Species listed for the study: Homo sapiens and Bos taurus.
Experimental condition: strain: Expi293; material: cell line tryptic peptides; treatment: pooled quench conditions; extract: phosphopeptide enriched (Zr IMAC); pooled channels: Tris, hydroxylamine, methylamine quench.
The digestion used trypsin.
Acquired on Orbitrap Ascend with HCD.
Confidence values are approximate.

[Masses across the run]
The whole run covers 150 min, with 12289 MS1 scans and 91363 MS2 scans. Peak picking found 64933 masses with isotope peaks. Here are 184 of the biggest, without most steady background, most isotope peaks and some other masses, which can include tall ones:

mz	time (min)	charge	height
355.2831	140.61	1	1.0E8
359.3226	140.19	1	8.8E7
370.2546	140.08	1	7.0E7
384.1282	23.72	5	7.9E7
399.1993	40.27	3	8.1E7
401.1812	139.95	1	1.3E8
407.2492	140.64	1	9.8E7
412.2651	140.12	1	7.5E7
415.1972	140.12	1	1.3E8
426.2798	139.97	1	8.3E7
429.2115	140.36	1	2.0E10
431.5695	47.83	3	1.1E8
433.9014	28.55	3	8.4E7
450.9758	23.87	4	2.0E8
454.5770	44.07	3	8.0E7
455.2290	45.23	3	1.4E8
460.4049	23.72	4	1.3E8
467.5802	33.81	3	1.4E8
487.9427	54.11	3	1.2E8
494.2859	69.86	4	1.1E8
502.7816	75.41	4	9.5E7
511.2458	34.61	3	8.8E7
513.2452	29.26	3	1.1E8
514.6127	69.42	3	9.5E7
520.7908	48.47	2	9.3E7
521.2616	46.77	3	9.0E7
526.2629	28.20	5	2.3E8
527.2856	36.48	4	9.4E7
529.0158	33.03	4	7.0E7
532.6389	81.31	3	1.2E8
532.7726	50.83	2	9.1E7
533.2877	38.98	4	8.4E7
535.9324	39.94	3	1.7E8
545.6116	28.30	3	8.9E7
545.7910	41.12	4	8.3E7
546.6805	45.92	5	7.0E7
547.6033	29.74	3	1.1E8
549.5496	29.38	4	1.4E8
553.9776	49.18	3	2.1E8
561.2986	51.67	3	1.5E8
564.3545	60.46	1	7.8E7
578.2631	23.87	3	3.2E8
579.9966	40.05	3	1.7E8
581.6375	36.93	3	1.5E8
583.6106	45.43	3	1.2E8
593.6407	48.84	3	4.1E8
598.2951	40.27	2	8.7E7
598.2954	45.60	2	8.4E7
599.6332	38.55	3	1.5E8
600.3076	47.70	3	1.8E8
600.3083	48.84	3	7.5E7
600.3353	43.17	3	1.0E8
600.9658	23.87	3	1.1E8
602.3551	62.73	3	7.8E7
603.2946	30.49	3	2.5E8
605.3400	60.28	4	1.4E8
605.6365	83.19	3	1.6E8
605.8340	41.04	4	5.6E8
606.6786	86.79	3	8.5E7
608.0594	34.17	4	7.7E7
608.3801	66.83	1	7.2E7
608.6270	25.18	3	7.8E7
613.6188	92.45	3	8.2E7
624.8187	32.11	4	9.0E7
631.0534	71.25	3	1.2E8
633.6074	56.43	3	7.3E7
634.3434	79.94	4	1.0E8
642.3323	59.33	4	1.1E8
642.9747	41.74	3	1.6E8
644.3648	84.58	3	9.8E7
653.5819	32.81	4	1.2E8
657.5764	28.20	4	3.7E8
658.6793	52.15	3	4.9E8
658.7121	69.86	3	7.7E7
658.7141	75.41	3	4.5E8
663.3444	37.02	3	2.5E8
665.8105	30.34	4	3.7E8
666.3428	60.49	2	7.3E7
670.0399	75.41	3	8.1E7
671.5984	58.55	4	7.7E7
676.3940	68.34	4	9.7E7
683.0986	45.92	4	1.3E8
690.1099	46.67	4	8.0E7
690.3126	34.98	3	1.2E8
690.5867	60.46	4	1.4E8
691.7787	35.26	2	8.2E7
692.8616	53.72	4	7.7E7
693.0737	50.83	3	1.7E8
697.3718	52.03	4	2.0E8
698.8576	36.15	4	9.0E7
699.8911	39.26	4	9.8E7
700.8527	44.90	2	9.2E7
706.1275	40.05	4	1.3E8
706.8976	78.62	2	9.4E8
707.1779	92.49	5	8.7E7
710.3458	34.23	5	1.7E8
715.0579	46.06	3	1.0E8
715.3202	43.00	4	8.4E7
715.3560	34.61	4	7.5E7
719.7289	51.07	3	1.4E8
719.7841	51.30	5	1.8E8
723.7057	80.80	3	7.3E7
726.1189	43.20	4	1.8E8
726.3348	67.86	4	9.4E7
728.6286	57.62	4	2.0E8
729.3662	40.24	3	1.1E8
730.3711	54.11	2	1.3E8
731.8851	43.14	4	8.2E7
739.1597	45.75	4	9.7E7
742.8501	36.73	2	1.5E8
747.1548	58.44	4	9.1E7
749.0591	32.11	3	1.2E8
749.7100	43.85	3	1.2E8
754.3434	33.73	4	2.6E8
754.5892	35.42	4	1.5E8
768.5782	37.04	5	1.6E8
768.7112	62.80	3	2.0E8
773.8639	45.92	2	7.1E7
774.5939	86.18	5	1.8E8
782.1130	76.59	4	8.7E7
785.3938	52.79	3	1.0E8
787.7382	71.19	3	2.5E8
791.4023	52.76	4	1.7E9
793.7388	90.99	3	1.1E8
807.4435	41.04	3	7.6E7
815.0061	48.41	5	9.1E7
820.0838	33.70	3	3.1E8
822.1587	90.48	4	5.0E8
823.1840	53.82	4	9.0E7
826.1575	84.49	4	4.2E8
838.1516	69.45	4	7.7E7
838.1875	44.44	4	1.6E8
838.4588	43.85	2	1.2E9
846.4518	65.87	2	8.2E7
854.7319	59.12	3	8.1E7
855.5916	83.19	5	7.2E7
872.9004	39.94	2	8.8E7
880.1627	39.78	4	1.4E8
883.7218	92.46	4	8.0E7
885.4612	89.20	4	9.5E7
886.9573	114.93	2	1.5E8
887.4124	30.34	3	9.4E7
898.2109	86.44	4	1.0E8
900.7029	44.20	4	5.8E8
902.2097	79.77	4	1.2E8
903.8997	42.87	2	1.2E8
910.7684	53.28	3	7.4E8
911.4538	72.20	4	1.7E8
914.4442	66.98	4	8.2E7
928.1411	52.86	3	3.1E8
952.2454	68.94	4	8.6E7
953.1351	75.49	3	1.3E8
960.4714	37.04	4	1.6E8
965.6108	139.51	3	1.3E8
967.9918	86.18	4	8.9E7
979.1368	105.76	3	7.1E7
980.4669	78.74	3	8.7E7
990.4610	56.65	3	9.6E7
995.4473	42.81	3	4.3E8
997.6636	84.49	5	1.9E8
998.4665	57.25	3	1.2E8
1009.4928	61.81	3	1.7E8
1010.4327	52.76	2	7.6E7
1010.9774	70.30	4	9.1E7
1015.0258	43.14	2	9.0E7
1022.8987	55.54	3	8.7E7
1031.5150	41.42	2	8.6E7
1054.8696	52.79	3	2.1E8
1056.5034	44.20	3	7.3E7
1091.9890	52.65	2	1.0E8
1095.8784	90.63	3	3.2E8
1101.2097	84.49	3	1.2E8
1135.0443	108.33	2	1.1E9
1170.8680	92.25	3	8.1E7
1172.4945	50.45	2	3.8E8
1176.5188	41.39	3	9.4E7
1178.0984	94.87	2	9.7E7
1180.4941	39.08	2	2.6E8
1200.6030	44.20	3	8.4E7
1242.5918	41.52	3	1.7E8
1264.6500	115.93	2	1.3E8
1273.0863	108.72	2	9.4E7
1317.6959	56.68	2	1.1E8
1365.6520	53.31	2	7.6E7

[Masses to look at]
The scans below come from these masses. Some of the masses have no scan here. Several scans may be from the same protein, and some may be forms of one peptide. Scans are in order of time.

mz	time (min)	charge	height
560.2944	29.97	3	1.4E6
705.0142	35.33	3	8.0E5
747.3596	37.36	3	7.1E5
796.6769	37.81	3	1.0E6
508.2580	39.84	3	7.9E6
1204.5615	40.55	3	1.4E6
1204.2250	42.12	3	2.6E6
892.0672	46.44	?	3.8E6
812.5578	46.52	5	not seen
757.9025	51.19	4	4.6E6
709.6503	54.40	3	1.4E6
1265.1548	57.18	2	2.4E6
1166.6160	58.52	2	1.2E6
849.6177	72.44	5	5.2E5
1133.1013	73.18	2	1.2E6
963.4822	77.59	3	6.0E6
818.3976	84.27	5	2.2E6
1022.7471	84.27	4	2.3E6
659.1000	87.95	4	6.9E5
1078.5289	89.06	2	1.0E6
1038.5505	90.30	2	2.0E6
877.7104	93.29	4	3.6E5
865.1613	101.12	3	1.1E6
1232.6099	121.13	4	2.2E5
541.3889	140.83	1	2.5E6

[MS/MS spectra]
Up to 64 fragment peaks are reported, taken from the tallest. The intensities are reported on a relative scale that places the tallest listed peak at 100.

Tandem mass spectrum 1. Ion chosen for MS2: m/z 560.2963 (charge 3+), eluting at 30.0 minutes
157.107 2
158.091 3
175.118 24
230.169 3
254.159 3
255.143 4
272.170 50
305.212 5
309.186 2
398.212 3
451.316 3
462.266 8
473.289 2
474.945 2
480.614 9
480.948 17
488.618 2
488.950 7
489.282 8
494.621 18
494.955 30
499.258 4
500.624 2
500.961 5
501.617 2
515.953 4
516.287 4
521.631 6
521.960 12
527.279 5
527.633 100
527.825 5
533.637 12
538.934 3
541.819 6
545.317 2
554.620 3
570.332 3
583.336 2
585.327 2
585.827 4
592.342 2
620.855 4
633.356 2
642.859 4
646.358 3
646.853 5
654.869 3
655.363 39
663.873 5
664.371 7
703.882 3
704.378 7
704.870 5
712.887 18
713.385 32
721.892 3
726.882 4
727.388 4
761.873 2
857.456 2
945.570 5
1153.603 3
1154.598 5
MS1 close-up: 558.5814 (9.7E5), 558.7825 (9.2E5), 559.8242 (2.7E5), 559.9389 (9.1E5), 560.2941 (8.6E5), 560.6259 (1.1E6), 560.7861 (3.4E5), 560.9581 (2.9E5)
Leading candidate: (+304.21)-RGLLSNHTGS(+79.97)PR
Match confidence: probable
Assigned peaks:
  157.107 y1-H2O
  158.091 y1-NH3
  175.118 y1
  254.159 y2-H2O
  255.143 y2-NH3
  272.170 y2
  305.212 tag ion
  398.212 y4-H3PO4
  473.289 b6 2+
  499.258 y5-H3PO4
  527.633 precursor-H3PO4 3+
  541.819 b7 2+
  554.620 precursor-NH3 3+
  583.336 b8-H2O 2+
  592.342 b8 2+
  620.855 b9 2+
  655.363 b10-H3PO4 2+
  945.570 b6

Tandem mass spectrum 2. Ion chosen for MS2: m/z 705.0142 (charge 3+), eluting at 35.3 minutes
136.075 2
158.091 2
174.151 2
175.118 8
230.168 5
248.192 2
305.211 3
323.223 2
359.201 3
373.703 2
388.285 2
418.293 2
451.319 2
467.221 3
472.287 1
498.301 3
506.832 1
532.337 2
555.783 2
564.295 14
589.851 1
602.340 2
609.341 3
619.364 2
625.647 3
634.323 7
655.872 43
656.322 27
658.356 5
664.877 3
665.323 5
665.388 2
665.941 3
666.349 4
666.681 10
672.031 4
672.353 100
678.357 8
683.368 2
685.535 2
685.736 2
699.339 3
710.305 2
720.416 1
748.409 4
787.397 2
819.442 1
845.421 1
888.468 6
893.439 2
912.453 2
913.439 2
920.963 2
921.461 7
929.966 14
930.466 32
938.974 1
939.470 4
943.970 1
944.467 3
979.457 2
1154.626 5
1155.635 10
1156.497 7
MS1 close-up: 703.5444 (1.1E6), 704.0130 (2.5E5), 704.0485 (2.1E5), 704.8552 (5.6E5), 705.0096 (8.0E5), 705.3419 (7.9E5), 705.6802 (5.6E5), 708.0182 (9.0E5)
Leading candidate: (+304.21)-LNSEAS(+79.97)PSREAINGQR
Match confidence: confident
Assigned peaks:
  158.091 y1-NH3
  175.118 y1
  305.211 tag ion
  418.293 b1
  532.337 b2
  555.783 y10-NH3 2+
  564.295 y10 2+
  602.340 b3-NH3
  619.364 b3
  634.323 y12-H3PO4 2+
  658.356 y6
  672.353 precursor-H3PO4 3+
  699.339 precursor-NH3 3+
  720.416 a4
  748.409 b4
  787.397 y7
  819.442 b5
  888.468 b6-H3PO4
  920.963 b15-H3PO4 2+

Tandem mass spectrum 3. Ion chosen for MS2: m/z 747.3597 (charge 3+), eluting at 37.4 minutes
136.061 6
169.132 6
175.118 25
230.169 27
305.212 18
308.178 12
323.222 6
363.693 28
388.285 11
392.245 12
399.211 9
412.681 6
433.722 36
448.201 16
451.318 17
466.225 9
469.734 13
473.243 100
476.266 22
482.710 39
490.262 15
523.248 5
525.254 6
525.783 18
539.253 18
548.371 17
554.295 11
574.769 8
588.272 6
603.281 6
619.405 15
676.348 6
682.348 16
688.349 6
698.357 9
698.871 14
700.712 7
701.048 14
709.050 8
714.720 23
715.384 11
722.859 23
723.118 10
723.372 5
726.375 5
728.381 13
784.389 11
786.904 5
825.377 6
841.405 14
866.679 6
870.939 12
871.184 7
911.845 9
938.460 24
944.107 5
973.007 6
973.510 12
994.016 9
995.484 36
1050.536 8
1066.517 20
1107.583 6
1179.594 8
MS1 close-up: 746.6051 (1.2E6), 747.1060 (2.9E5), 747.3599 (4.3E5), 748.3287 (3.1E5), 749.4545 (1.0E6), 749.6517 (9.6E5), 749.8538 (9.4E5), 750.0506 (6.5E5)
Leading candidate: (+42.01)-WELRHRGGGGPGPGGEAASPPR
Match confidence: possible
Assigned peaks:
  175.118 y1
  469.734 y10 2+
  784.389 y8
  841.405 y9
  938.460 y10
  995.484 y11

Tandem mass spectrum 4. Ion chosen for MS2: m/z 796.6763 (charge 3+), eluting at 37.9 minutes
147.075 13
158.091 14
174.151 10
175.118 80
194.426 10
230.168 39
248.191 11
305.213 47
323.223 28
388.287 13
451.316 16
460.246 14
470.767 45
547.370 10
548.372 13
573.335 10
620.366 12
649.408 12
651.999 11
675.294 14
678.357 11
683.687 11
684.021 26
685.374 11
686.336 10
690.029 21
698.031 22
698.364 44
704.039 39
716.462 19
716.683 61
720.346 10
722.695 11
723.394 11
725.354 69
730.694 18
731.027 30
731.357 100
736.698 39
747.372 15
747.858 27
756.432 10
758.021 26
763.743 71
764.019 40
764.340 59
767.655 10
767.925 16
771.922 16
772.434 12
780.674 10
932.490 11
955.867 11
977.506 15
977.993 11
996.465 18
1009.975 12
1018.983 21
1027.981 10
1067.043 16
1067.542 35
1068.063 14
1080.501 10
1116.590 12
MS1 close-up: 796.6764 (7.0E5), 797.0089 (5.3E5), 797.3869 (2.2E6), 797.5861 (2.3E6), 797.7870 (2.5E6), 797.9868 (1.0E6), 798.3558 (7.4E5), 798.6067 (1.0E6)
Leading candidate: no peptide assigned

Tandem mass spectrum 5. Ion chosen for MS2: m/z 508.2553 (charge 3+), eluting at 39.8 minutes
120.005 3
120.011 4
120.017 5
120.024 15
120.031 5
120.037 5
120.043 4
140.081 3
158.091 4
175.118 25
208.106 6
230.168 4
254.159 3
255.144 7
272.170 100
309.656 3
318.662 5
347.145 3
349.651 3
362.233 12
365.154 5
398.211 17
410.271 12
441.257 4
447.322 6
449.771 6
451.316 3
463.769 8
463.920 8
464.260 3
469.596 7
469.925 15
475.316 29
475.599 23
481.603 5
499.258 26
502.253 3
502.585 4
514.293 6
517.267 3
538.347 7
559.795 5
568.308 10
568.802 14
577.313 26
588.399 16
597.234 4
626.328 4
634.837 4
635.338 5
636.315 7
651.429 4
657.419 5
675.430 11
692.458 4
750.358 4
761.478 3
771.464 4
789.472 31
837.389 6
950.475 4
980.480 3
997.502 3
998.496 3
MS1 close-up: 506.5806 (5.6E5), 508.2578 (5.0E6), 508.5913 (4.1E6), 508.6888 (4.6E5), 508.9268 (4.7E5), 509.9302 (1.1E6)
Against scan 1, the neutral mass is about 156.12 Da lighter. The peaks in common include scan 1's y1 and y2. Shifted by that mass, divided by the ion's charge: scan 1's b7 2+ to 463.769 (b6 2+ here), b8 2+ to 514.293 (b7 2+ here).
Leading candidate: (+304.21)-GLLSNHTGS(+79.97)PR
Match confidence: confident
Assigned peaks:
  158.091 y1-NH3
  175.118 y1
  254.159 y2-H2O
  255.144 y2-NH3
  272.170 y2
  318.662 y6-H3PO4 2+
  362.233 b1
  398.211 y4-H3PO4
  447.322 a2
  463.769 b6 2+
  475.316 b2
  475.599 precursor-H3PO4 3+
  499.258 y5-H3PO4
  502.253 precursor-H2O 3+
  502.585 precursor-NH3 3+
  514.293 b7 2+
  577.313 b9-H3PO4 2+
  588.399 b3
  597.234 y5
  636.315 y6-H3PO4
  657.419 b4-H2O
  675.430 b4
  750.358 y7-H3PO4
  761.478 a5
  771.464 b5-H2O
  789.472 b5
  837.389 y8-H3PO4
  950.475 y9-H3PO4

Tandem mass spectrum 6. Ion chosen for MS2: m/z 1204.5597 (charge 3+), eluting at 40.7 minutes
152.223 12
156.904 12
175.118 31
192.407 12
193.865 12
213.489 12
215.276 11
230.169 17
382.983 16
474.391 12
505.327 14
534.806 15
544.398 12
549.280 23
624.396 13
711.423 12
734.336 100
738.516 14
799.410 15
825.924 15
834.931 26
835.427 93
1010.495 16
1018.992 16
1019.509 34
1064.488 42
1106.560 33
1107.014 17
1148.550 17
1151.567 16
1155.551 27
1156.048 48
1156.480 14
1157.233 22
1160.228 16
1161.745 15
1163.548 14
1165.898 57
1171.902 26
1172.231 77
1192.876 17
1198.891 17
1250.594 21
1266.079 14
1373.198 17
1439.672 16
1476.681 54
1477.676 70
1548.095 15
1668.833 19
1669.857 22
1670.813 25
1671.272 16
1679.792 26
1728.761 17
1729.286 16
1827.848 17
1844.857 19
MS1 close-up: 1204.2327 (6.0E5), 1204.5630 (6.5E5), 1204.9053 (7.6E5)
Leading candidate: (+304.21)-EDK(+304.21)SPSEESAPTTS(+79.97)PESVSGSVPSSGSSGR via the M+1 peak
Match confidence: likely
Runners-up: (+304.21)-EDK(+304.21)SPSEESAPTT(+79.97)SPESVSGSVPSSGSSGR via the M+1 peak (unlikely); (+304.21)-EDK(+304.21)SPSEESAPT(+79.97)TSPESVSGSVPSSGSSGR via the M+1 peak (unlikely)
Positional isomers that this scan does not fully resolve.
Assigned peaks for the first candidate:
  175.118 y1
  534.806 b4 2+
  549.280 b2
  734.336 y8
  799.410 b9 2+
  825.924 b10-H2O 2+
  834.931 b10 2+
  835.427 b10 2+ isotope
  1018.992 b14-H3PO4 2+
  1064.488 y12
  1163.548 y13
  1250.594 y14
  1476.681 y16
  1477.676 y16 isotope
  1668.833 b10
  1844.857 y20-H3PO4

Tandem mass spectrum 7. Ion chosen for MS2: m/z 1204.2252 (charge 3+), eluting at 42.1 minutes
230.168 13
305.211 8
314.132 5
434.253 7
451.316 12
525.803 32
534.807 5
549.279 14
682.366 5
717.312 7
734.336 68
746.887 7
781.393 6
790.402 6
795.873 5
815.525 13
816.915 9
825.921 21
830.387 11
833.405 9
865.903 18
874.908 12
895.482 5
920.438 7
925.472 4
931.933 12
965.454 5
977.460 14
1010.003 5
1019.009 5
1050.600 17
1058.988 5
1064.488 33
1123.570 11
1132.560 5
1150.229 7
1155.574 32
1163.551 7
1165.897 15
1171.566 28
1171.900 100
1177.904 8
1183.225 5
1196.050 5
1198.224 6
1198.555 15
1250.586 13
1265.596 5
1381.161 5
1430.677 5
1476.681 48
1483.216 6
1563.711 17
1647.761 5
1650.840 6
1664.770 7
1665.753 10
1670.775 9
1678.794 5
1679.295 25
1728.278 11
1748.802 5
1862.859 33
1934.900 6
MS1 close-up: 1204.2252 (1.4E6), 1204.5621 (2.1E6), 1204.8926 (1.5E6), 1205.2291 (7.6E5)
Leading candidate: (+304.21)-EDK(+304.21)S(+79.97)PSEESAPTTSPESVSGSVPSSGSSGR
Match confidence: probable
Runners-up: (+304.21)-EDK(+304.21)SPS(+79.97)EESAPTTSPESVSGSVPSSGSSGR (unlikely)
Positional isomers that this scan does not fully resolve.
Assigned peaks for the first candidate:
  305.211 tag ion
  314.132 int. PSE
  434.253 b1
  525.803 b4-H3PO4 2+
  549.279 b2
  682.366 b7-H3PO4 2+
  717.312 y8-NH3
  734.336 y8
  746.887 b8-H3PO4 2+
  790.402 b9-H3PO4 2+
  795.873 b8 2+
  825.921 b10-H3PO4 2+
  830.387 b9-H2O 2+
  833.405 y9
  865.903 b10-H2O 2+
  874.908 b10 2+
  920.438 y10
  931.933 y20 2+
  977.460 y11
  1019.009 b14-H3PO4 2+
  1050.600 b4-H3PO4
  1058.988 b14-H2O 2+
  1064.488 y12
  1163.551 y13
  1171.566 precursor-H3PO4 3+
  1171.900 precursor-H3PO4 3+ isotope
  1198.224 precursor-H2O 3+
  1198.555 precursor-NH3 3+
  1250.586 y14
  1476.681 y16
  1563.711 y17
  1650.840 b10-H3PO4
  1664.770 y18
  1748.802 b10
  1862.859 y20

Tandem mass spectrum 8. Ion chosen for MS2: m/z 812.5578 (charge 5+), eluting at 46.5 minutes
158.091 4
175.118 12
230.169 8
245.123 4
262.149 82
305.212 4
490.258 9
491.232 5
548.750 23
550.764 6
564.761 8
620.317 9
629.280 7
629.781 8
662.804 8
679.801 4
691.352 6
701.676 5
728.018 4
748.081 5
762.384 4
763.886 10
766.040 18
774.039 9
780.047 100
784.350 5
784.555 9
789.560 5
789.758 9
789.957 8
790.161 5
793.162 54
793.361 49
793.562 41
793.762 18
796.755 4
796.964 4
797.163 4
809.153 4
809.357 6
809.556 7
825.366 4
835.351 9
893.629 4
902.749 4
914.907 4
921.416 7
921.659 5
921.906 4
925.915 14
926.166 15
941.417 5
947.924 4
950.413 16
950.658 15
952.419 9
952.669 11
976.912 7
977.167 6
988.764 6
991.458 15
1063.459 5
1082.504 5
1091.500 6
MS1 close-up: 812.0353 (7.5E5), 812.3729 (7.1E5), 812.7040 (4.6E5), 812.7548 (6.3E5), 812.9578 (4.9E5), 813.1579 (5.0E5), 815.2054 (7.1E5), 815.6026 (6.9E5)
Leading candidate: (+304.21)-EGEAAGGDHETESTS(+79.97)DK(+304.21)ETDIDDRYGDLDSR
Match confidence: unlikely
Runners-up: (+304.21)-EGEAAGGDHETES(+79.97)TSDK(+304.21)ETDIDDRYGDLDSR (unlikely); (+304.21)-EGEAAGGDHETESTSDK(+304.21)ET(+79.97)DIDDRYGDLDSR (unlikely); (+304.21)-EGEAAGGDHETEST(+79.97)SDK(+304.21)ETDIDDRYGDLDSR (unlikely)
Positional isomers that this scan does not fully resolve.
Assigned peaks for the first candidate:
  158.091 y1-NH3
  175.118 y1
  245.123 y2-NH3
  262.149 y2
  305.212 tag ion
  490.258 y4
  491.232 y8 2+
  548.750 y9 2+
  564.761 b9 2+
  620.317 b3
  629.280 b10 2+
  629.781 b10 2+ isotope
  662.804 y11 2+
  679.801 b11 2+
  691.352 b4
  762.384 b5
  809.153 precursor-NH3 5+
  809.357 precursor-NH3 5+ isotope
  809.556 precursor-NH3 5+ 2nd isotope
  825.366 y7
  991.458 b8

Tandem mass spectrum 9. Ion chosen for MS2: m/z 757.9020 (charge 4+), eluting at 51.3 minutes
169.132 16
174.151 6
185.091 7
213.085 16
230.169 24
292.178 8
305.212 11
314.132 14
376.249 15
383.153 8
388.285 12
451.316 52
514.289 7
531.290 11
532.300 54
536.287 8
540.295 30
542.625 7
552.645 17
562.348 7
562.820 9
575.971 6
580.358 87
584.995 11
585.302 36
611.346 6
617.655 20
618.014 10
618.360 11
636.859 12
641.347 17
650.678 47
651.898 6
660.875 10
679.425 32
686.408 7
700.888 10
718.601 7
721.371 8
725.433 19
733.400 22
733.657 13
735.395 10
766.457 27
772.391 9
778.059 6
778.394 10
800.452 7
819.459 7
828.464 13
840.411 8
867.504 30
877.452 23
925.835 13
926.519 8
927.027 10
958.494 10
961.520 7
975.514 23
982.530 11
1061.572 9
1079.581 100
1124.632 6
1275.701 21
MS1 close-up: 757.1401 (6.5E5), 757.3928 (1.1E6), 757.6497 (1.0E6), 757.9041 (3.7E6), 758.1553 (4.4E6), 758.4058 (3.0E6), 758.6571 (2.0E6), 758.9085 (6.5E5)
Leading candidate: (+304.21)-ASS(+79.97)PIK(+304.21)QSHEPVPDTSVEK(+304.21)
Match confidence: probable
Runners-up: (+304.21)-AS(+79.97)SPIK(+304.21)QSHEPVPDTSVEK(+304.21) (unlikely)
Positional isomers that this scan does not fully resolve.
Assigned peaks for the first candidate:
  185.091 int. PD-CO
  213.085 int. PD
  305.212 tag ion
  314.132 int. PDT
  376.249 b1
  451.316 y1
  531.290 y7-H2O 2+
  532.300 b3-H3PO4
  540.295 y7 2+
  562.348 y2-H2O
  580.358 y2
  585.302 b10 3+
  617.655 b11 3+
  636.859 b6 2+
  650.678 b12 3+
  651.898 b7-H3PO4 2+
  679.425 y3
  700.888 b7 2+
  721.371 b14 3+
  735.395 b8-H2O 2+
  766.457 y4
  800.452 y16 3+
  828.464 b10-H3PO4 2+
  840.411 b5
  867.504 y5
  877.452 b10 2+
  926.519 b12-H3PO4 2+
  927.027 b12-H3PO4 2+ isotope
  975.514 b12 2+
  982.530 y6
  1061.572 y7-H2O
  1079.581 y7
  1275.701 y9

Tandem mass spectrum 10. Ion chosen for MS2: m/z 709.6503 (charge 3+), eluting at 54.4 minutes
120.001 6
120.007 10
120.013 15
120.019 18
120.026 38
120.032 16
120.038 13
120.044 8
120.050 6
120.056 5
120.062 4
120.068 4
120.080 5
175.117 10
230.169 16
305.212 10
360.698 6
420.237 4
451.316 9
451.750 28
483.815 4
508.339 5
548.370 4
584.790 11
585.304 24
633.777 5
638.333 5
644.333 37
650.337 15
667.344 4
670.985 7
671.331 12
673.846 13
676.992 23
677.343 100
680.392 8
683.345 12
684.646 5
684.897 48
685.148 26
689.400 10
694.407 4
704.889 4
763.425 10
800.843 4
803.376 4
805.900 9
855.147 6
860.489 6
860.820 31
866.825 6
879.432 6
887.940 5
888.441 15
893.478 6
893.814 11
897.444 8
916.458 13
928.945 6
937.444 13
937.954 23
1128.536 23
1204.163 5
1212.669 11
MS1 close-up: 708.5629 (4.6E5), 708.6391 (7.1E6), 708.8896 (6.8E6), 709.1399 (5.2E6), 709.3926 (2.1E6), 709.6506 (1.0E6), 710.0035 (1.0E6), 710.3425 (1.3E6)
Leading candidate: (+304.21)-FLES(+79.97)PSRSSS(+79.97)PANQR
Match confidence: possible
Runners-up: (+304.21)-FLES(+79.97)PSRS(+79.97)SSPANQR (unlikely); (+304.21)-FLES(+79.97)PS(+79.97)RSSSPANQR (unlikely); (+304.21)-FLES(+79.97)PSRSS(+79.97)SPANQR (unlikely)
Positional isomers that this scan does not fully resolve.
Assigned peaks for the first candidate:
  120.080 immonium F
  175.117 y1
  584.790 y11-H3PO4 2+
  585.304 y5
  633.777 y11 2+
  676.992 precursor-H3PO4 3+
  694.407 b3
  763.425 b4-H3PO4
  860.489 b5-H3PO4

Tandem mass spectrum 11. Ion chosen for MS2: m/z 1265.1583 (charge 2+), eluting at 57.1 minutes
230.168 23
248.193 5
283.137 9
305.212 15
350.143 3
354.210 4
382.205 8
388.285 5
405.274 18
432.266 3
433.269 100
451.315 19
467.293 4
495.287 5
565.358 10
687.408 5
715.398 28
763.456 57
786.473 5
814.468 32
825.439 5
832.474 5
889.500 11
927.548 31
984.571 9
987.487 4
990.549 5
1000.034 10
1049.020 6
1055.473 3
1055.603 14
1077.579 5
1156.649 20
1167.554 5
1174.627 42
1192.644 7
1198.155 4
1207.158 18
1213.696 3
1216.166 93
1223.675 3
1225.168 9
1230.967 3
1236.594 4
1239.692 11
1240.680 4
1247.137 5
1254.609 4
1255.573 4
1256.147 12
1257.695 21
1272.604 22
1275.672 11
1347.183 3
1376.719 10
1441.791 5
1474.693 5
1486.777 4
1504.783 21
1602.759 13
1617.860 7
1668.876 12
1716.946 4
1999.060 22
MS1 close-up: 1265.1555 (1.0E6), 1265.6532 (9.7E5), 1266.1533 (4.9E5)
Leading candidate: (+304.21)-QPGQVIGATTPSTGS(+79.97)PTNK(+304.21)
Match confidence: confident
Assigned peaks:
  283.137 int. PGQ
  305.212 tag ion
  382.205 int. PGQV
  405.274 a1
  433.269 b1
  451.315 y1
  495.287 int. PGQVI
  565.358 y2
  687.408 a4
  715.398 b4
  763.456 y4
  786.473 a5
  814.468 b5
  832.474 y5-H3PO4
  889.500 y6-H3PO4
  927.548 b6
  984.571 b7
  990.549 y7-H3PO4
  1000.034 y18-H3PO4 2+
  1049.020 y18 2+
  1055.603 b8
  1077.579 y8-H3PO4
  1156.649 b9
  1174.627 y9-H3PO4
  1216.166 precursor-H3PO4 2+
  1239.692 b10-H2O
  1240.680 b10-NH3
  1255.573 y9-NH3
  1256.147 precursor-H2O 2+
  1257.695 b10
  1272.604 y9
  1275.672 y10-H3PO4
  1376.719 y11-H3PO4
  1441.791 b12
  1474.693 y11
  1504.783 y13-H3PO4
  1602.759 y13
  1617.860 y14-H3PO4
  1668.876 b15-H3PO4
  1716.946 y15-H3PO4
  1999.060 y18-H3PO4

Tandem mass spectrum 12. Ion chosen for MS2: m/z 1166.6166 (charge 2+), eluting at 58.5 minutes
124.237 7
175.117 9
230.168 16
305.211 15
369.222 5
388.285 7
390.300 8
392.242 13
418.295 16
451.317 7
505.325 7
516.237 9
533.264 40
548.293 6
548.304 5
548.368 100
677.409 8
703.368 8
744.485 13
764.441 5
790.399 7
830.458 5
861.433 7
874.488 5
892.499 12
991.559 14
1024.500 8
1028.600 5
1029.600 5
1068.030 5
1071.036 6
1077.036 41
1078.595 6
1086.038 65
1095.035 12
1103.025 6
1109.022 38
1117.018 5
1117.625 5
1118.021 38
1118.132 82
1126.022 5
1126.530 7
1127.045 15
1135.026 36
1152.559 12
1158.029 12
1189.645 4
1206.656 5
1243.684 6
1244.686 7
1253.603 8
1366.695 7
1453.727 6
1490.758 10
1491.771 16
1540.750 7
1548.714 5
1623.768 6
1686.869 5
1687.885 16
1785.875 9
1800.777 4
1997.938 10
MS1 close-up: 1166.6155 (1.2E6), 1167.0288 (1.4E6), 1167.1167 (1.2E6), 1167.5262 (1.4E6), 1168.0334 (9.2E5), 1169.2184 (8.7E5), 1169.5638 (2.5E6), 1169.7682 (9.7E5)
Leading candidate: (+304.21)-ISTASQVSQGTGS(+79.97)PVPK(+304.21)
Match confidence: probable
Runners-up: (+304.21)-ISTASQVSQGT(+79.97)GSPVPK(+304.21) (unlikely)
Positional isomers that this scan does not fully resolve.
Assigned peaks for the first candidate:
  305.211 tag ion
  390.300 a1
  418.295 b1
  451.317 y1
  505.325 b2
  548.368 y2
  677.409 b4
  744.485 y4
  764.441 b5
  874.488 b6-H2O
  892.499 b6
  991.559 b7
  1028.600 y8-H3PO4
  1029.600 y8-H3PO4 isotope
  1078.595 b8
  1117.625 precursor-H3PO4 2+
  1206.656 b9
  1243.684 y10-H3PO4
  1244.686 y10-H3PO4 isotope
  1490.758 b13-H3PO4
  1491.771 b13-H3PO4 isotope
  1686.869 b15-H3PO4

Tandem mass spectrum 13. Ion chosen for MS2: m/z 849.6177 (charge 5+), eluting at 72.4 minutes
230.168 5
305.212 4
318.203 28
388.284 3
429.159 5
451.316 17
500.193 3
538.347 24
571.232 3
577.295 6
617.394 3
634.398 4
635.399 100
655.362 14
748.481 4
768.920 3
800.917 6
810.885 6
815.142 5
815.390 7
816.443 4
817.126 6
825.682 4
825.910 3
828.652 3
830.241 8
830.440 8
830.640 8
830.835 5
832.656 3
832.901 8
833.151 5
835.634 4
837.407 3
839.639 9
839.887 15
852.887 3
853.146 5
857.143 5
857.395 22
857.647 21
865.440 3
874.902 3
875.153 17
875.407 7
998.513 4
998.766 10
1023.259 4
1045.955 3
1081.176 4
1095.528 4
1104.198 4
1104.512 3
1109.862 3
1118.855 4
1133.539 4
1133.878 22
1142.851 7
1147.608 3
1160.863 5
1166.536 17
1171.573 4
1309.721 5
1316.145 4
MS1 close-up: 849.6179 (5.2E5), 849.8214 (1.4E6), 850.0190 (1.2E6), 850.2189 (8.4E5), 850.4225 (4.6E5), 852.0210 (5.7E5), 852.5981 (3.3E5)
Leading candidate: (+304.21)-RGLLSNHTGS(+79.97)PRS(+79.97)PSTTYLHTPTPSEDAAIPSK(+304.21)
Match confidence: unlikely
Runners-up: (+304.21)-RGLLSNHTGS(+79.97)PRSPSTTYLHT(+79.97)PTPSEDAAIPSK(+304.21) (unlikely)
Positional isomers that this scan does not fully resolve.
Assigned peaks for the first candidate:
  305.212 tag ion
  318.203 y3 2+
  429.159 int. PSED
  451.316 y1
  500.193 int. PSEDA
  538.347 y2
  571.232 int. PSEDAA
  617.394 y3-H2O
  635.399 y3
  655.362 b10-H3PO4 2+
  748.481 y4
  800.917 y13-NH3 2+
  865.440 b13-H3PO4 2+
  1309.721 b10-H3PO4

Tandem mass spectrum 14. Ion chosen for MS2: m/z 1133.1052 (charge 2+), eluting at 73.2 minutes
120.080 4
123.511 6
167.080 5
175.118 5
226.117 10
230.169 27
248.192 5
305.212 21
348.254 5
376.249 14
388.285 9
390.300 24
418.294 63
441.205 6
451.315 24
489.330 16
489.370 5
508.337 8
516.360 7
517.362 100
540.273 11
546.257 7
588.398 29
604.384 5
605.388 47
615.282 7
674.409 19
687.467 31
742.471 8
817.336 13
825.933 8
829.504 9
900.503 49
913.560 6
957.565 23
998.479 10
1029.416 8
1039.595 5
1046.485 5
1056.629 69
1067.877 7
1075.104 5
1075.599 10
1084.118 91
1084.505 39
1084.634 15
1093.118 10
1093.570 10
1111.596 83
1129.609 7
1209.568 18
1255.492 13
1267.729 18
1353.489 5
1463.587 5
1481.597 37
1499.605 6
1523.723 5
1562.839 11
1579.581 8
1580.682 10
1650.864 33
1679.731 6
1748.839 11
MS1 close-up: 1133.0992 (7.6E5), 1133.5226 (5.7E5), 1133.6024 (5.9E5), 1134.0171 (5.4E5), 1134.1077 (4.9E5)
Leading candidate: (+304.21)-IVPQSQVPNPES(+79.97)PGK(+304.21)
Match confidence: confident
Assigned peaks:
  226.117 int. PQ
  305.212 tag ion
  390.300 a1
  418.294 b1
  441.205 int. PQSQ
  451.315 y1
  489.370 a2
  508.337 y2
  517.362 b2
  540.273 int. PQSQV
  605.388 y3
  674.409 y4-H3PO4
  742.471 b4
  825.933 y13-H3PO4 2+
  829.504 b5
  900.503 y6-H3PO4
  957.565 b6
  998.479 y6
  1039.595 b7-NH3
  1056.629 b7
  1084.118 precursor-H3PO4 2+
  1111.596 y8-H3PO4
  1209.568 y8
  1267.729 b9
  1523.723 y11
  1562.839 b12-H3PO4
  1650.864 y13-H3PO4
  1748.839 y13

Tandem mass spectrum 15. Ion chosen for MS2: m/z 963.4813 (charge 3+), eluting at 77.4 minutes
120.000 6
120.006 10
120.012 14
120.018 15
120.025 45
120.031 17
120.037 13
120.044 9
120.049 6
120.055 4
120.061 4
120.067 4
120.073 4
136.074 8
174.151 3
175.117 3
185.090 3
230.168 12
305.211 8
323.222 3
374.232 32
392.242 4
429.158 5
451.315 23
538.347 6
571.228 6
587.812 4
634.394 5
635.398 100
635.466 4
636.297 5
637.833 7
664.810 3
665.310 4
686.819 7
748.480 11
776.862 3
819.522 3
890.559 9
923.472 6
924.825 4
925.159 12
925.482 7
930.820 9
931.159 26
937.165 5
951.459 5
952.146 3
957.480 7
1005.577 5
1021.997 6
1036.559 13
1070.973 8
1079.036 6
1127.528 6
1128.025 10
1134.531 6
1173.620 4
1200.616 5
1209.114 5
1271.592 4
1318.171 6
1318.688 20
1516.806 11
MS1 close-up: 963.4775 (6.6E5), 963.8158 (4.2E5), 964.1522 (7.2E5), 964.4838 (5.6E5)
Leading candidate: (+304.21)-S(+79.97)PSTTYLHTPTPSEDAAIPSK(+304.21)
Match confidence: likely
Runners-up: (+304.21)-SPS(+79.97)TTYLHTPTPSEDAAIPSK(+304.21) (unlikely); (+304.21)-SPSTT(+79.97)YLHTPTPSEDAAIPSK(+304.21) (unlikely); (+304.21)-SPST(+79.97)TYLHTPTPSEDAAIPSK(+304.21) (unlikely)
Positional isomers that this scan does not fully resolve.
Assigned peaks for the first candidate:
  136.074 immonium Y
  185.090 int. PS
  305.211 tag ion
  429.158 int. PSED
  451.315 y1
  538.347 y2
  571.228 int. PSEDAA
  635.398 y3
  636.297 b8 2+
  637.833 b9-H3PO4 2+
  686.819 b9 2+
  748.480 y4
  776.862 b11-H2O 2+
  819.522 y5
  890.559 y6
  923.472 b6-H3PO4
  925.482 y15-H2O 2+
  930.820 precursor-H3PO4 3+
  931.159 precursor-H3PO4 3+ isotope
  957.480 precursor-H2O 3+
  1005.577 y7
  1021.997 b17-H3PO4 2+
  1036.559 b7-H3PO4
  1070.973 b17 2+
  1127.528 b18 2+
  1128.025 b18 2+ isotope
  1134.531 b7
  1173.620 b8-H3PO4
  1200.616 y20-NH3 2+
  1209.114 y20 2+
  1271.592 b8
  1516.806 y12

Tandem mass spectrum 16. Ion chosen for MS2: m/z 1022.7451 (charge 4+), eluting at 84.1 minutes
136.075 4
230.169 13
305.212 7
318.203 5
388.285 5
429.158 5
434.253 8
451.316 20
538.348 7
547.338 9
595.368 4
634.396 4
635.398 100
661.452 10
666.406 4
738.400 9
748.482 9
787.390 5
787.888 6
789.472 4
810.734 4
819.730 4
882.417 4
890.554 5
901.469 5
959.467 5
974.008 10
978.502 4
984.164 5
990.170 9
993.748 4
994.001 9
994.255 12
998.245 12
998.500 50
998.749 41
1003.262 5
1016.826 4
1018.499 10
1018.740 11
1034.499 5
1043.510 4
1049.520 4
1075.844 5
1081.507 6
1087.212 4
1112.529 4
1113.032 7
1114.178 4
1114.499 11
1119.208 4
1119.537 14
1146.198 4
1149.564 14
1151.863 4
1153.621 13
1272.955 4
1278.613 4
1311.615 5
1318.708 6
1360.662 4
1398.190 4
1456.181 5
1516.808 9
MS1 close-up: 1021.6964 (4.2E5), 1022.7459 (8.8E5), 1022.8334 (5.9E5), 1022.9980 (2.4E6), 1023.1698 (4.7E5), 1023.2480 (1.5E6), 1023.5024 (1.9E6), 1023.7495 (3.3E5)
Leading candidate: (+304.21)-GLLSNHTGS(+79.97)PRS(+79.97)PSTTYLHTPTPSEDAAIPSK(+304.21)
Match confidence: likely
Runners-up: (+304.21)-GLLSNHT(+79.97)GSPRS(+79.97)PSTTYLHTPTPSEDAAIPSK(+304.21) (unlikely)
Positional isomers that this scan does not fully resolve.
Assigned peaks for the first candidate:
  136.075 immonium Y
  305.212 tag ion
  318.203 y3 2+
  429.158 int. PSED
  451.316 y1
  538.348 y2
  635.398 y3
  748.482 y4
  787.390 b12-H3PO4 2+
  787.888 b12-H3PO4 2+ isotope
  789.472 b5
  890.554 y6
  998.245 precursor-H3PO4 4+
  998.500 precursor-H3PO4 4+ isotope
  998.749 precursor-H3PO4 4+ 2nd isotope
  1018.499 precursor-NH3 4+
  1018.740 precursor-NH3 4+ isotope
  1114.178 b28 3+
  1151.863 b29 3+
  1153.621 b9-H3PO4
  1318.708 y10
  1516.808 y12

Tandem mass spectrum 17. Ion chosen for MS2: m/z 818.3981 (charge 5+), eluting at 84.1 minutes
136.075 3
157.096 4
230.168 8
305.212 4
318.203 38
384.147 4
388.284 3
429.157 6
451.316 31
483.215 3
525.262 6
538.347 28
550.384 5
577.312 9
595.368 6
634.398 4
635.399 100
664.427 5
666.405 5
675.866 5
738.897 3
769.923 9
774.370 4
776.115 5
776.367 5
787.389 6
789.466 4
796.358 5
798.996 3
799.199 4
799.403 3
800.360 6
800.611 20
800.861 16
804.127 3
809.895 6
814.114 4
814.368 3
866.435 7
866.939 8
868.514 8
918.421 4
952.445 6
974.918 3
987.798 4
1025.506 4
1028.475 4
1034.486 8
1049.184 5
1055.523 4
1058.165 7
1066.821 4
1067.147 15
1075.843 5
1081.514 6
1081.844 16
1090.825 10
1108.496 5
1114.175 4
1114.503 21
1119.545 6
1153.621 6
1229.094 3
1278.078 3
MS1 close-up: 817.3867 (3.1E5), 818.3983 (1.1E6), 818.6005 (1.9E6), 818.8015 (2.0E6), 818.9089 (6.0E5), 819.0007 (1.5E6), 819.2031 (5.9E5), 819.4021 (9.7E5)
Leading candidate: (+304.21)-GLLSNHTGS(+79.97)PRS(+79.97)PSTTYLHTPTPSEDAAIPSK(+304.21)
Match confidence: possible
Runners-up: (+304.21)-GLLSNHT(+79.97)GSPRS(+79.97)PSTTYLHTPTPSEDAAIPSK(+304.21) (unlikely); (+304.21)-GLLSNHTGS(+79.97)PRSPSTTYLHT(+79.97)PTPSEDAAIPSK(+304.21) (unlikely)
Positional isomers that this scan does not fully resolve.
Assigned peaks for the first candidate:
  136.075 immonium Y
  305.212 tag ion
  318.203 y3 2+
  429.157 int. PSED
  451.316 y1
  538.347 y2
  577.312 b9-H3PO4 2+
  635.399 y3
  787.389 b12-H3PO4 2+
  789.466 b5
  1028.475 b25 3+
  1066.821 b26 3+
  1067.147 b26 3+ isotope
  1114.175 b28 3+
  1153.621 b9-H3PO4
  1278.078 b20-NH3 2+

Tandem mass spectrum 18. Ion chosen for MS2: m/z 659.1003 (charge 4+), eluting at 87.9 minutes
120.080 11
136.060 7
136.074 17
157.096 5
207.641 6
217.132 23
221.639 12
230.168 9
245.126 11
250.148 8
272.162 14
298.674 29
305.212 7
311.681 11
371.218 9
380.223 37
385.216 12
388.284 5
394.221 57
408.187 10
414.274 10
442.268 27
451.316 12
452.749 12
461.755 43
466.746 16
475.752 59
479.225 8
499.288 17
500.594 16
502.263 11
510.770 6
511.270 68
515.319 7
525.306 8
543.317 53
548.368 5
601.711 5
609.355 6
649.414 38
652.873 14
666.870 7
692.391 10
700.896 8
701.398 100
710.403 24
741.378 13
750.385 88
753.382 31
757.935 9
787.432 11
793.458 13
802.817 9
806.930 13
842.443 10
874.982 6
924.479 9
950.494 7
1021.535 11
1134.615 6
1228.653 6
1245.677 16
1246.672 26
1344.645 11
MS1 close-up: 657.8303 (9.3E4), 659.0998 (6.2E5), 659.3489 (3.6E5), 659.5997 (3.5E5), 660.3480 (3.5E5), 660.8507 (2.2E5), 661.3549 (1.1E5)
Leading candidate: (+304.21)-HTPFYALPSSLERT(+79.97)PTK(+304.21)
Match confidence: likely
Runners-up: (+304.21)-HTPFYALPSS(+79.97)LERTPTK(+304.21) (unlikely)
Positional isomers that this scan does not fully resolve.
Assigned peaks for the first candidate:
  120.080 immonium F
  136.074 immonium Y
  217.132 int. PF-CO
  221.639 b1 2+
  245.126 int. PF
  272.162 b2 2+
  305.212 tag ion
  311.681 b3-H2O 2+
  385.216 b4-H2O 2+
  394.221 b4 2+
  408.187 int. PFY
  414.274 a1
  442.268 b1
  451.316 y1
  466.746 b5-H2O 2+
  475.752 b5 2+
  479.225 int. PFYA
  500.594 y10 3+
  502.263 b6-H2O 2+
  511.270 b6 2+
  515.319 a2
  525.306 b2-H2O
  543.317 b2
  609.355 y8-H3PO4 2+
  649.414 y3
  652.873 y9-H3PO4 2+
  701.398 y10-H3PO4 2+
  741.378 y10-H2O 2+
  750.385 y10 2+
  757.935 y11-H3PO4 2+
  787.432 b4
  793.458 y12-H3PO4 2+
  806.930 y11 2+
  842.443 y12 2+
  874.982 y13-H3PO4 2+
  950.494 b5
  1021.535 b6
  1134.615 b7
  1228.653 y7

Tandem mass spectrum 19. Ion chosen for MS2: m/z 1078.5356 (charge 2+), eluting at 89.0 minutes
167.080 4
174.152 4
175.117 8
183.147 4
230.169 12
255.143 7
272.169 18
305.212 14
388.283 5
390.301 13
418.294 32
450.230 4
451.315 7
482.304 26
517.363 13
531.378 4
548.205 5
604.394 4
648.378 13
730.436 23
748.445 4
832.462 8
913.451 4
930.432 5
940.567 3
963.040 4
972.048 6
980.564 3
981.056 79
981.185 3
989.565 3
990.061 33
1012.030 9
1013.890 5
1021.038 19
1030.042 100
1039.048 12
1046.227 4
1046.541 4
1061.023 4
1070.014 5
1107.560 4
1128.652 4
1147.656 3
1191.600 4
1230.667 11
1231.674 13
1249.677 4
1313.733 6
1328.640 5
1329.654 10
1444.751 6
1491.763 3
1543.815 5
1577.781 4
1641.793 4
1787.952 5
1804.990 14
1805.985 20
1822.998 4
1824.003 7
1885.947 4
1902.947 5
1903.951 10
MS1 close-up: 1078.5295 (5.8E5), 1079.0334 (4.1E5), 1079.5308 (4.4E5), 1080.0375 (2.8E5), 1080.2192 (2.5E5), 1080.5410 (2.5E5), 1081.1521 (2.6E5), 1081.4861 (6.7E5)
Leading candidate: (+304.21)-IVSGS(+79.97)PISTPSPS(+79.97)PLPR
Match confidence: probable
Assigned peaks:
  175.117 y1
  255.143 y2-NH3
  272.169 y2
  305.212 tag ion
  390.301 a1
  418.294 b1
  482.304 y4
  517.363 b2
  604.394 b3
  648.378 y6-H3PO4
  730.436 b5-H3PO4
  832.462 y8-H3PO4
  930.432 y8
  940.567 b7-H3PO4
  1070.014 precursor-NH3 2+
  1107.560 b8-H2O
  1128.652 b9-H3PO4
  1230.667 y12-H3PO4
  1231.674 y12-H3PO4 isotope
  1328.640 y12

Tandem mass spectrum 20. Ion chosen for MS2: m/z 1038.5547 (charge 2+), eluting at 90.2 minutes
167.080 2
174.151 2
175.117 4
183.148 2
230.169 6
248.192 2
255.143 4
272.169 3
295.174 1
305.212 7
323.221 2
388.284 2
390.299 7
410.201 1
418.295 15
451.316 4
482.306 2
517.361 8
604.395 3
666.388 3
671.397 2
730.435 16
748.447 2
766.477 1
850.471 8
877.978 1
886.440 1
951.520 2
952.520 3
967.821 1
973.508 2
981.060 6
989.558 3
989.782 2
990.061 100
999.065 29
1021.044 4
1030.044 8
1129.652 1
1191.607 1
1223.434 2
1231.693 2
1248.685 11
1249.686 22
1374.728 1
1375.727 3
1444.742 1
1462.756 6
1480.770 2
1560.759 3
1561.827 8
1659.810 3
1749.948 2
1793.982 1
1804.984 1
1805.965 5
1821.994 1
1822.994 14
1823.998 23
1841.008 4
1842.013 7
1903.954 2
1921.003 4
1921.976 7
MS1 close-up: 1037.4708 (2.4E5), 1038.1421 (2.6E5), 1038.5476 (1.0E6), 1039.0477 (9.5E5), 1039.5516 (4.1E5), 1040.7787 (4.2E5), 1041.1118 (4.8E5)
Relative to scan 19, the neutral mass is about 79.96 Da lighter. The peaks in common include scan 19's b1, b2, b3, y1, y2 and y4. Shifted by that mass: that scan's y8 to 850.471, y12 to 1248.685.
Leading candidate: (+304.21)-IVSGS(+79.97)PISTPSPSPLPR
Match confidence: probable
Runners-up: (+304.21)-IVSGSPIS(+79.97)TPSPSPLPR (unlikely)
Positional isomers that this scan does not fully resolve.
Assigned peaks for the first candidate:
  175.117 y1
  255.143 y2-NH3
  272.169 y2
  305.212 tag ion
  390.299 a1
  418.295 b1
  482.306 y4
  517.361 b2
  604.395 b3
  666.388 y6
  730.435 b5-H3PO4
  850.471 y8
  951.520 y9
  989.558 precursor-H3PO4 2+
  1030.044 precursor-NH3 2+
  1248.685 y12
  1374.728 y14-H3PO4

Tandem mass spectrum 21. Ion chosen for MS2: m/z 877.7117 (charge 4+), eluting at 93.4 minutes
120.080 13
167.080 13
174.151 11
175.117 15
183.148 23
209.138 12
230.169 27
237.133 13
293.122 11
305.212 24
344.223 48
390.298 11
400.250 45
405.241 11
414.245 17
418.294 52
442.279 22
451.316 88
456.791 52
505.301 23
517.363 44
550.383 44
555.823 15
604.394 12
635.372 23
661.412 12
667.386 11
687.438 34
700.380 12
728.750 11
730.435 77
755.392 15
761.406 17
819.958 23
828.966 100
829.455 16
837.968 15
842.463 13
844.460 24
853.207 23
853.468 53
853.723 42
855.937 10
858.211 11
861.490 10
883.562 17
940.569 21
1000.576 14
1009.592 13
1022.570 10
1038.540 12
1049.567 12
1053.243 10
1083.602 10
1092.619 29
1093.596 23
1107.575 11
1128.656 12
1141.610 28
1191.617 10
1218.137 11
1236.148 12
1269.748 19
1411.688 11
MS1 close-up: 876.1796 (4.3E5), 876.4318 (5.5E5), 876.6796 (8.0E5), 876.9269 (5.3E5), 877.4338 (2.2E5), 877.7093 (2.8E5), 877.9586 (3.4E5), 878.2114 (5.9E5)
Leading candidate: (+304.21)-IVSGS(+79.97)PISTPSPS(+79.97)PLPRTPTSTPVHVK(+304.21)
Match confidence: possible
Runners-up: (+304.21)-IVSGS(+79.97)PISTPSPSPLPRT(+79.97)PTSTPVHVK(+304.21) (possible); (+304.21)-IVSGS(+79.97)PISTPS(+79.97)PSPLPRTPTSTPVHVK(+304.21) (unlikely)
Positional isomers that this scan does not fully resolve.
Assigned peaks for the first candidate:
  209.138 int. VH-CO
  237.133 int. VH
  305.212 tag ion
  344.223 y3 2+
  390.298 a1
  418.294 b1
  442.279 y5 2+
  451.316 y1
  517.363 b2
  550.383 y2
  604.394 b3
  635.372 y9 2+
  661.412 b4
  687.438 y3
  730.435 b5-H3PO4
  761.406 y18 3+
  853.207 precursor-H3PO4 4+
  883.562 y5
  940.569 b7-H3PO4
  1000.576 y16-H3PO4 2+
  1038.540 b7
  1049.567 y16 2+
  1092.619 y18-H3PO4 2+
  1107.575 b8-H2O
  1128.656 b9-H3PO4
  1141.610 y18 2+
  1269.748 y9

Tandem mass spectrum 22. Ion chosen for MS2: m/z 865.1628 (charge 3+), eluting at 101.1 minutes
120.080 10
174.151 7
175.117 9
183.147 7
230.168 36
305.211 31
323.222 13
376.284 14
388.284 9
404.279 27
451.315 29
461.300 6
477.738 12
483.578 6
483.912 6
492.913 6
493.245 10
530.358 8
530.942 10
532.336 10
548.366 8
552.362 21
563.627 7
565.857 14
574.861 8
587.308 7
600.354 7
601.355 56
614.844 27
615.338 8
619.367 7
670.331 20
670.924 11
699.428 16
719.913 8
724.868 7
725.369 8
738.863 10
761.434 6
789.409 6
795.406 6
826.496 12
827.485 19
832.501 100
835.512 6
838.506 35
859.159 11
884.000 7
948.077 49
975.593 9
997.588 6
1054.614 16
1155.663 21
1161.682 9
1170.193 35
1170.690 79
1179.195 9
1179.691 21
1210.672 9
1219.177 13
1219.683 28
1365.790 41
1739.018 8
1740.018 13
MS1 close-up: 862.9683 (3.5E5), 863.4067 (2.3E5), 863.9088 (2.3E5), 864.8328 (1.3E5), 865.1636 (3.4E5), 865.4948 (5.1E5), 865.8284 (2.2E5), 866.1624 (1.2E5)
Leading candidate: (+304.21)-VQS(+79.97)PK(+304.21)PITGGLGAFTK(+304.21)
Match confidence: confident
Assigned peaks:
  120.080 immonium F
  305.211 tag ion
  376.284 a1
  404.279 b1
  451.315 y1
  530.358 int. PK(+304.21)
  532.336 b2
  552.362 y2
  565.857 b5-H3PO4 2+
  601.355 b3-H3PO4
  614.844 b5 2+
  670.924 b7-H3PO4 2+
  699.428 y3
  719.913 b7 2+
  761.434 b8-H2O 2+
  827.485 y5
  832.501 precursor-H3PO4 3+
  859.159 precursor-H2O 3+
  884.000 b11 2+
  948.077 y13 2+
  997.588 y7
  1054.614 y8
  1155.663 y9
  1210.672 b5-H2O
  1365.790 y11

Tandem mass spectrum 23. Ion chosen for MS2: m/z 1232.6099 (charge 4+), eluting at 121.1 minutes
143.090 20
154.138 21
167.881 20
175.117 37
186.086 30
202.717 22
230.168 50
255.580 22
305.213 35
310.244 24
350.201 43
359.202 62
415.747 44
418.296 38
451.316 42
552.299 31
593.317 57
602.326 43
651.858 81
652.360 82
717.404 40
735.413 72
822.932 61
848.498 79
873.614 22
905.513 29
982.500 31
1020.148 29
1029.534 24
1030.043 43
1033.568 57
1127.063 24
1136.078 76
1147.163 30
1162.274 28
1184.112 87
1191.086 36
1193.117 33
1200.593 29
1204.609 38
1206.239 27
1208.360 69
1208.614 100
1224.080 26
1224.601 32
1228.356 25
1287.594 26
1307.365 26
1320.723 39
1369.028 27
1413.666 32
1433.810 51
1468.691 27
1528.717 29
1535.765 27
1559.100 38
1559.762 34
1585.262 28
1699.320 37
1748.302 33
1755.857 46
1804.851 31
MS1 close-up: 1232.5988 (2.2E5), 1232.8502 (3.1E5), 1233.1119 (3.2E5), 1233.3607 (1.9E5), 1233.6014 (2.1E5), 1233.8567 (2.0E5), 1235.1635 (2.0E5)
Leading candidate: (+304.21)-IETSIGQS(+79.97)TVIIDLTEDSNEQPDSLVDHNK(+304.21)LNSEASPSR
Match confidence: unlikely
Runners-up: (+304.21)-IETSIGQST(+79.97)VIIDLTEDSNEQPDSLVDHNK(+304.21)LNSEASPSR (unlikely); (+304.21)-IETSIGQSTVIIDLTEDSNEQPDSLVDHNK(+304.21)LNSEAS(+79.97)PSR (unlikely)
Positional isomers that this scan does not fully resolve.
Assigned peaks for the first candidate:
  175.117 y1
  305.213 tag ion
  359.202 y3
  418.296 b1
  717.404 b4-H2O
  735.413 b4
  848.498 b5
  905.513 b6
  1029.534 y16 2+
  1030.043 y16 2+ isotope
  1033.568 b7
  1127.063 y18-NH3 2+
  1191.086 y19-NH3 2+
  1200.593 b8
  1228.356 precursor-NH3 4+
  1413.666 y23-NH3 2+
  1528.717 y25-NH3 2+
  1585.262 y26-NH3 2+
  1699.320 y28-NH3 2+
  1755.857 y29-NH3 2+

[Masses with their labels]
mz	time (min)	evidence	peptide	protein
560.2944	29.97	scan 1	(+304.21)-RGLLSNHTGS(+79.97)PR	CHAF1A
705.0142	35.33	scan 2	(+304.21)-LNSEAS(+79.97)PSREAINGQR	CHAF1A
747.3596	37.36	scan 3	(+42.01)-WELRHRGGGGPGPGGEAASPPR (uncertain)	CDS1, if the peptide is right
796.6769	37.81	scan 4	no label	-
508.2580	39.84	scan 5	(+304.21)-GLLSNHTGS(+79.97)PR	CHAF1A
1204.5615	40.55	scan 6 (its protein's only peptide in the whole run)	(+304.21)-EDK(+304.21)SPSEESAPTTS(+79.97)PESVSGSVPSSGSSGR via the M+1 peak (site uncertain)	RAD23A (rests on one peptide)
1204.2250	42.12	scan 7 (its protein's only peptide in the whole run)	(+304.21)-EDK(+304.21)S(+79.97)PSEESAPTTSPESVSGSVPSSGSSGR (site uncertain)	RAD23A (rests on one peptide)
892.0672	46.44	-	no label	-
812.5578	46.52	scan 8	(+304.21)-EGEAAGGDHETESTS(+79.97)DK(+304.21)ETDIDDRYGDLDSR (site uncertain)	CDS1
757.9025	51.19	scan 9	(+304.21)-ASS(+79.97)PIK(+304.21)QSHEPVPDTSVEK(+304.21) (site uncertain)	YEATS2
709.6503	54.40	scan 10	(+304.21)-FLES(+79.97)PSRSSS(+79.97)PANQR (site uncertain)	YEATS2
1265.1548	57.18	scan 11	(+304.21)-QPGQVIGATTPSTGS(+79.97)PTNK(+304.21)	YEATS2
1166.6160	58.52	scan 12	(+304.21)-ISTASQVSQGTGS(+79.97)PVPK(+304.21) (site uncertain)	YEATS2
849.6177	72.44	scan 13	(+304.21)-RGLLSNHTGS(+79.97)PRS(+79.97)PSTTYLHTPTPSEDAAIPSK(+304.21) (only a guess)	CHAF1A, if the peptide is right
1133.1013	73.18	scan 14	(+304.21)-IVPQSQVPNPES(+79.97)PGK(+304.21)	YEATS2
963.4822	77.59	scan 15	(+304.21)-S(+79.97)PSTTYLHTPTPSEDAAIPSK(+304.21) (site uncertain)	CHAF1A
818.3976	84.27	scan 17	(+304.21)-GLLSNHTGS(+79.97)PRS(+79.97)PSTTYLHTPTPSEDAAIPSK(+304.21) (uncertain)	CHAF1A, if the peptide is right
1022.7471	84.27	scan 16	(+304.21)-GLLSNHTGS(+79.97)PRS(+79.97)PSTTYLHTPTPSEDAAIPSK(+304.21) (uncertain)	CHAF1A, if the peptide is right
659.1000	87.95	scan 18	(+304.21)-HTPFYALPSSLERT(+79.97)PTK(+304.21) (site uncertain)	YEATS2
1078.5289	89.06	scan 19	(+304.21)-IVSGS(+79.97)PISTPSPS(+79.97)PLPR	YEATS2
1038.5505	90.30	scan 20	(+304.21)-IVSGS(+79.97)PISTPSPSPLPR (site uncertain)	YEATS2
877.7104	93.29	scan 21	(+304.21)-IVSGS(+79.97)PISTPSPS(+79.97)PLPRTPTSTPVHVK(+304.21) (site uncertain)	YEATS2
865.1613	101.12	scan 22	(+304.21)-VQS(+79.97)PK(+304.21)PITGGLGAFTK(+304.21)	YEATS2
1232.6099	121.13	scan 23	(+304.21)-IETSIGQS(+79.97)TVIIDLTEDSNEQPDSLVDHNK(+304.21)LNSEASPSR (only a guess)	CHAF1A, if the peptide is right
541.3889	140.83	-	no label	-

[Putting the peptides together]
- Scans 1, 2, 5 and 15: 4 peptides of Chromatin assembly factor 1 subunit A (CHAF1A, Q13111). These scans cover residues 136-151 and 763-795 of its 956 residues. Scans 13, 16, 17 and 23 may belong here too.
- Scans 9, 10, 11, 12, 14, 18, 19, 20, 21 and 22: 9 peptides of YEATS domain-containing protein 2 (YEATS2, Q9ULM3). These scans cover residues 115-129, 365-383, 394-410, 436-450, 461-487, 505-540 and 573-588 of its 1422 residues.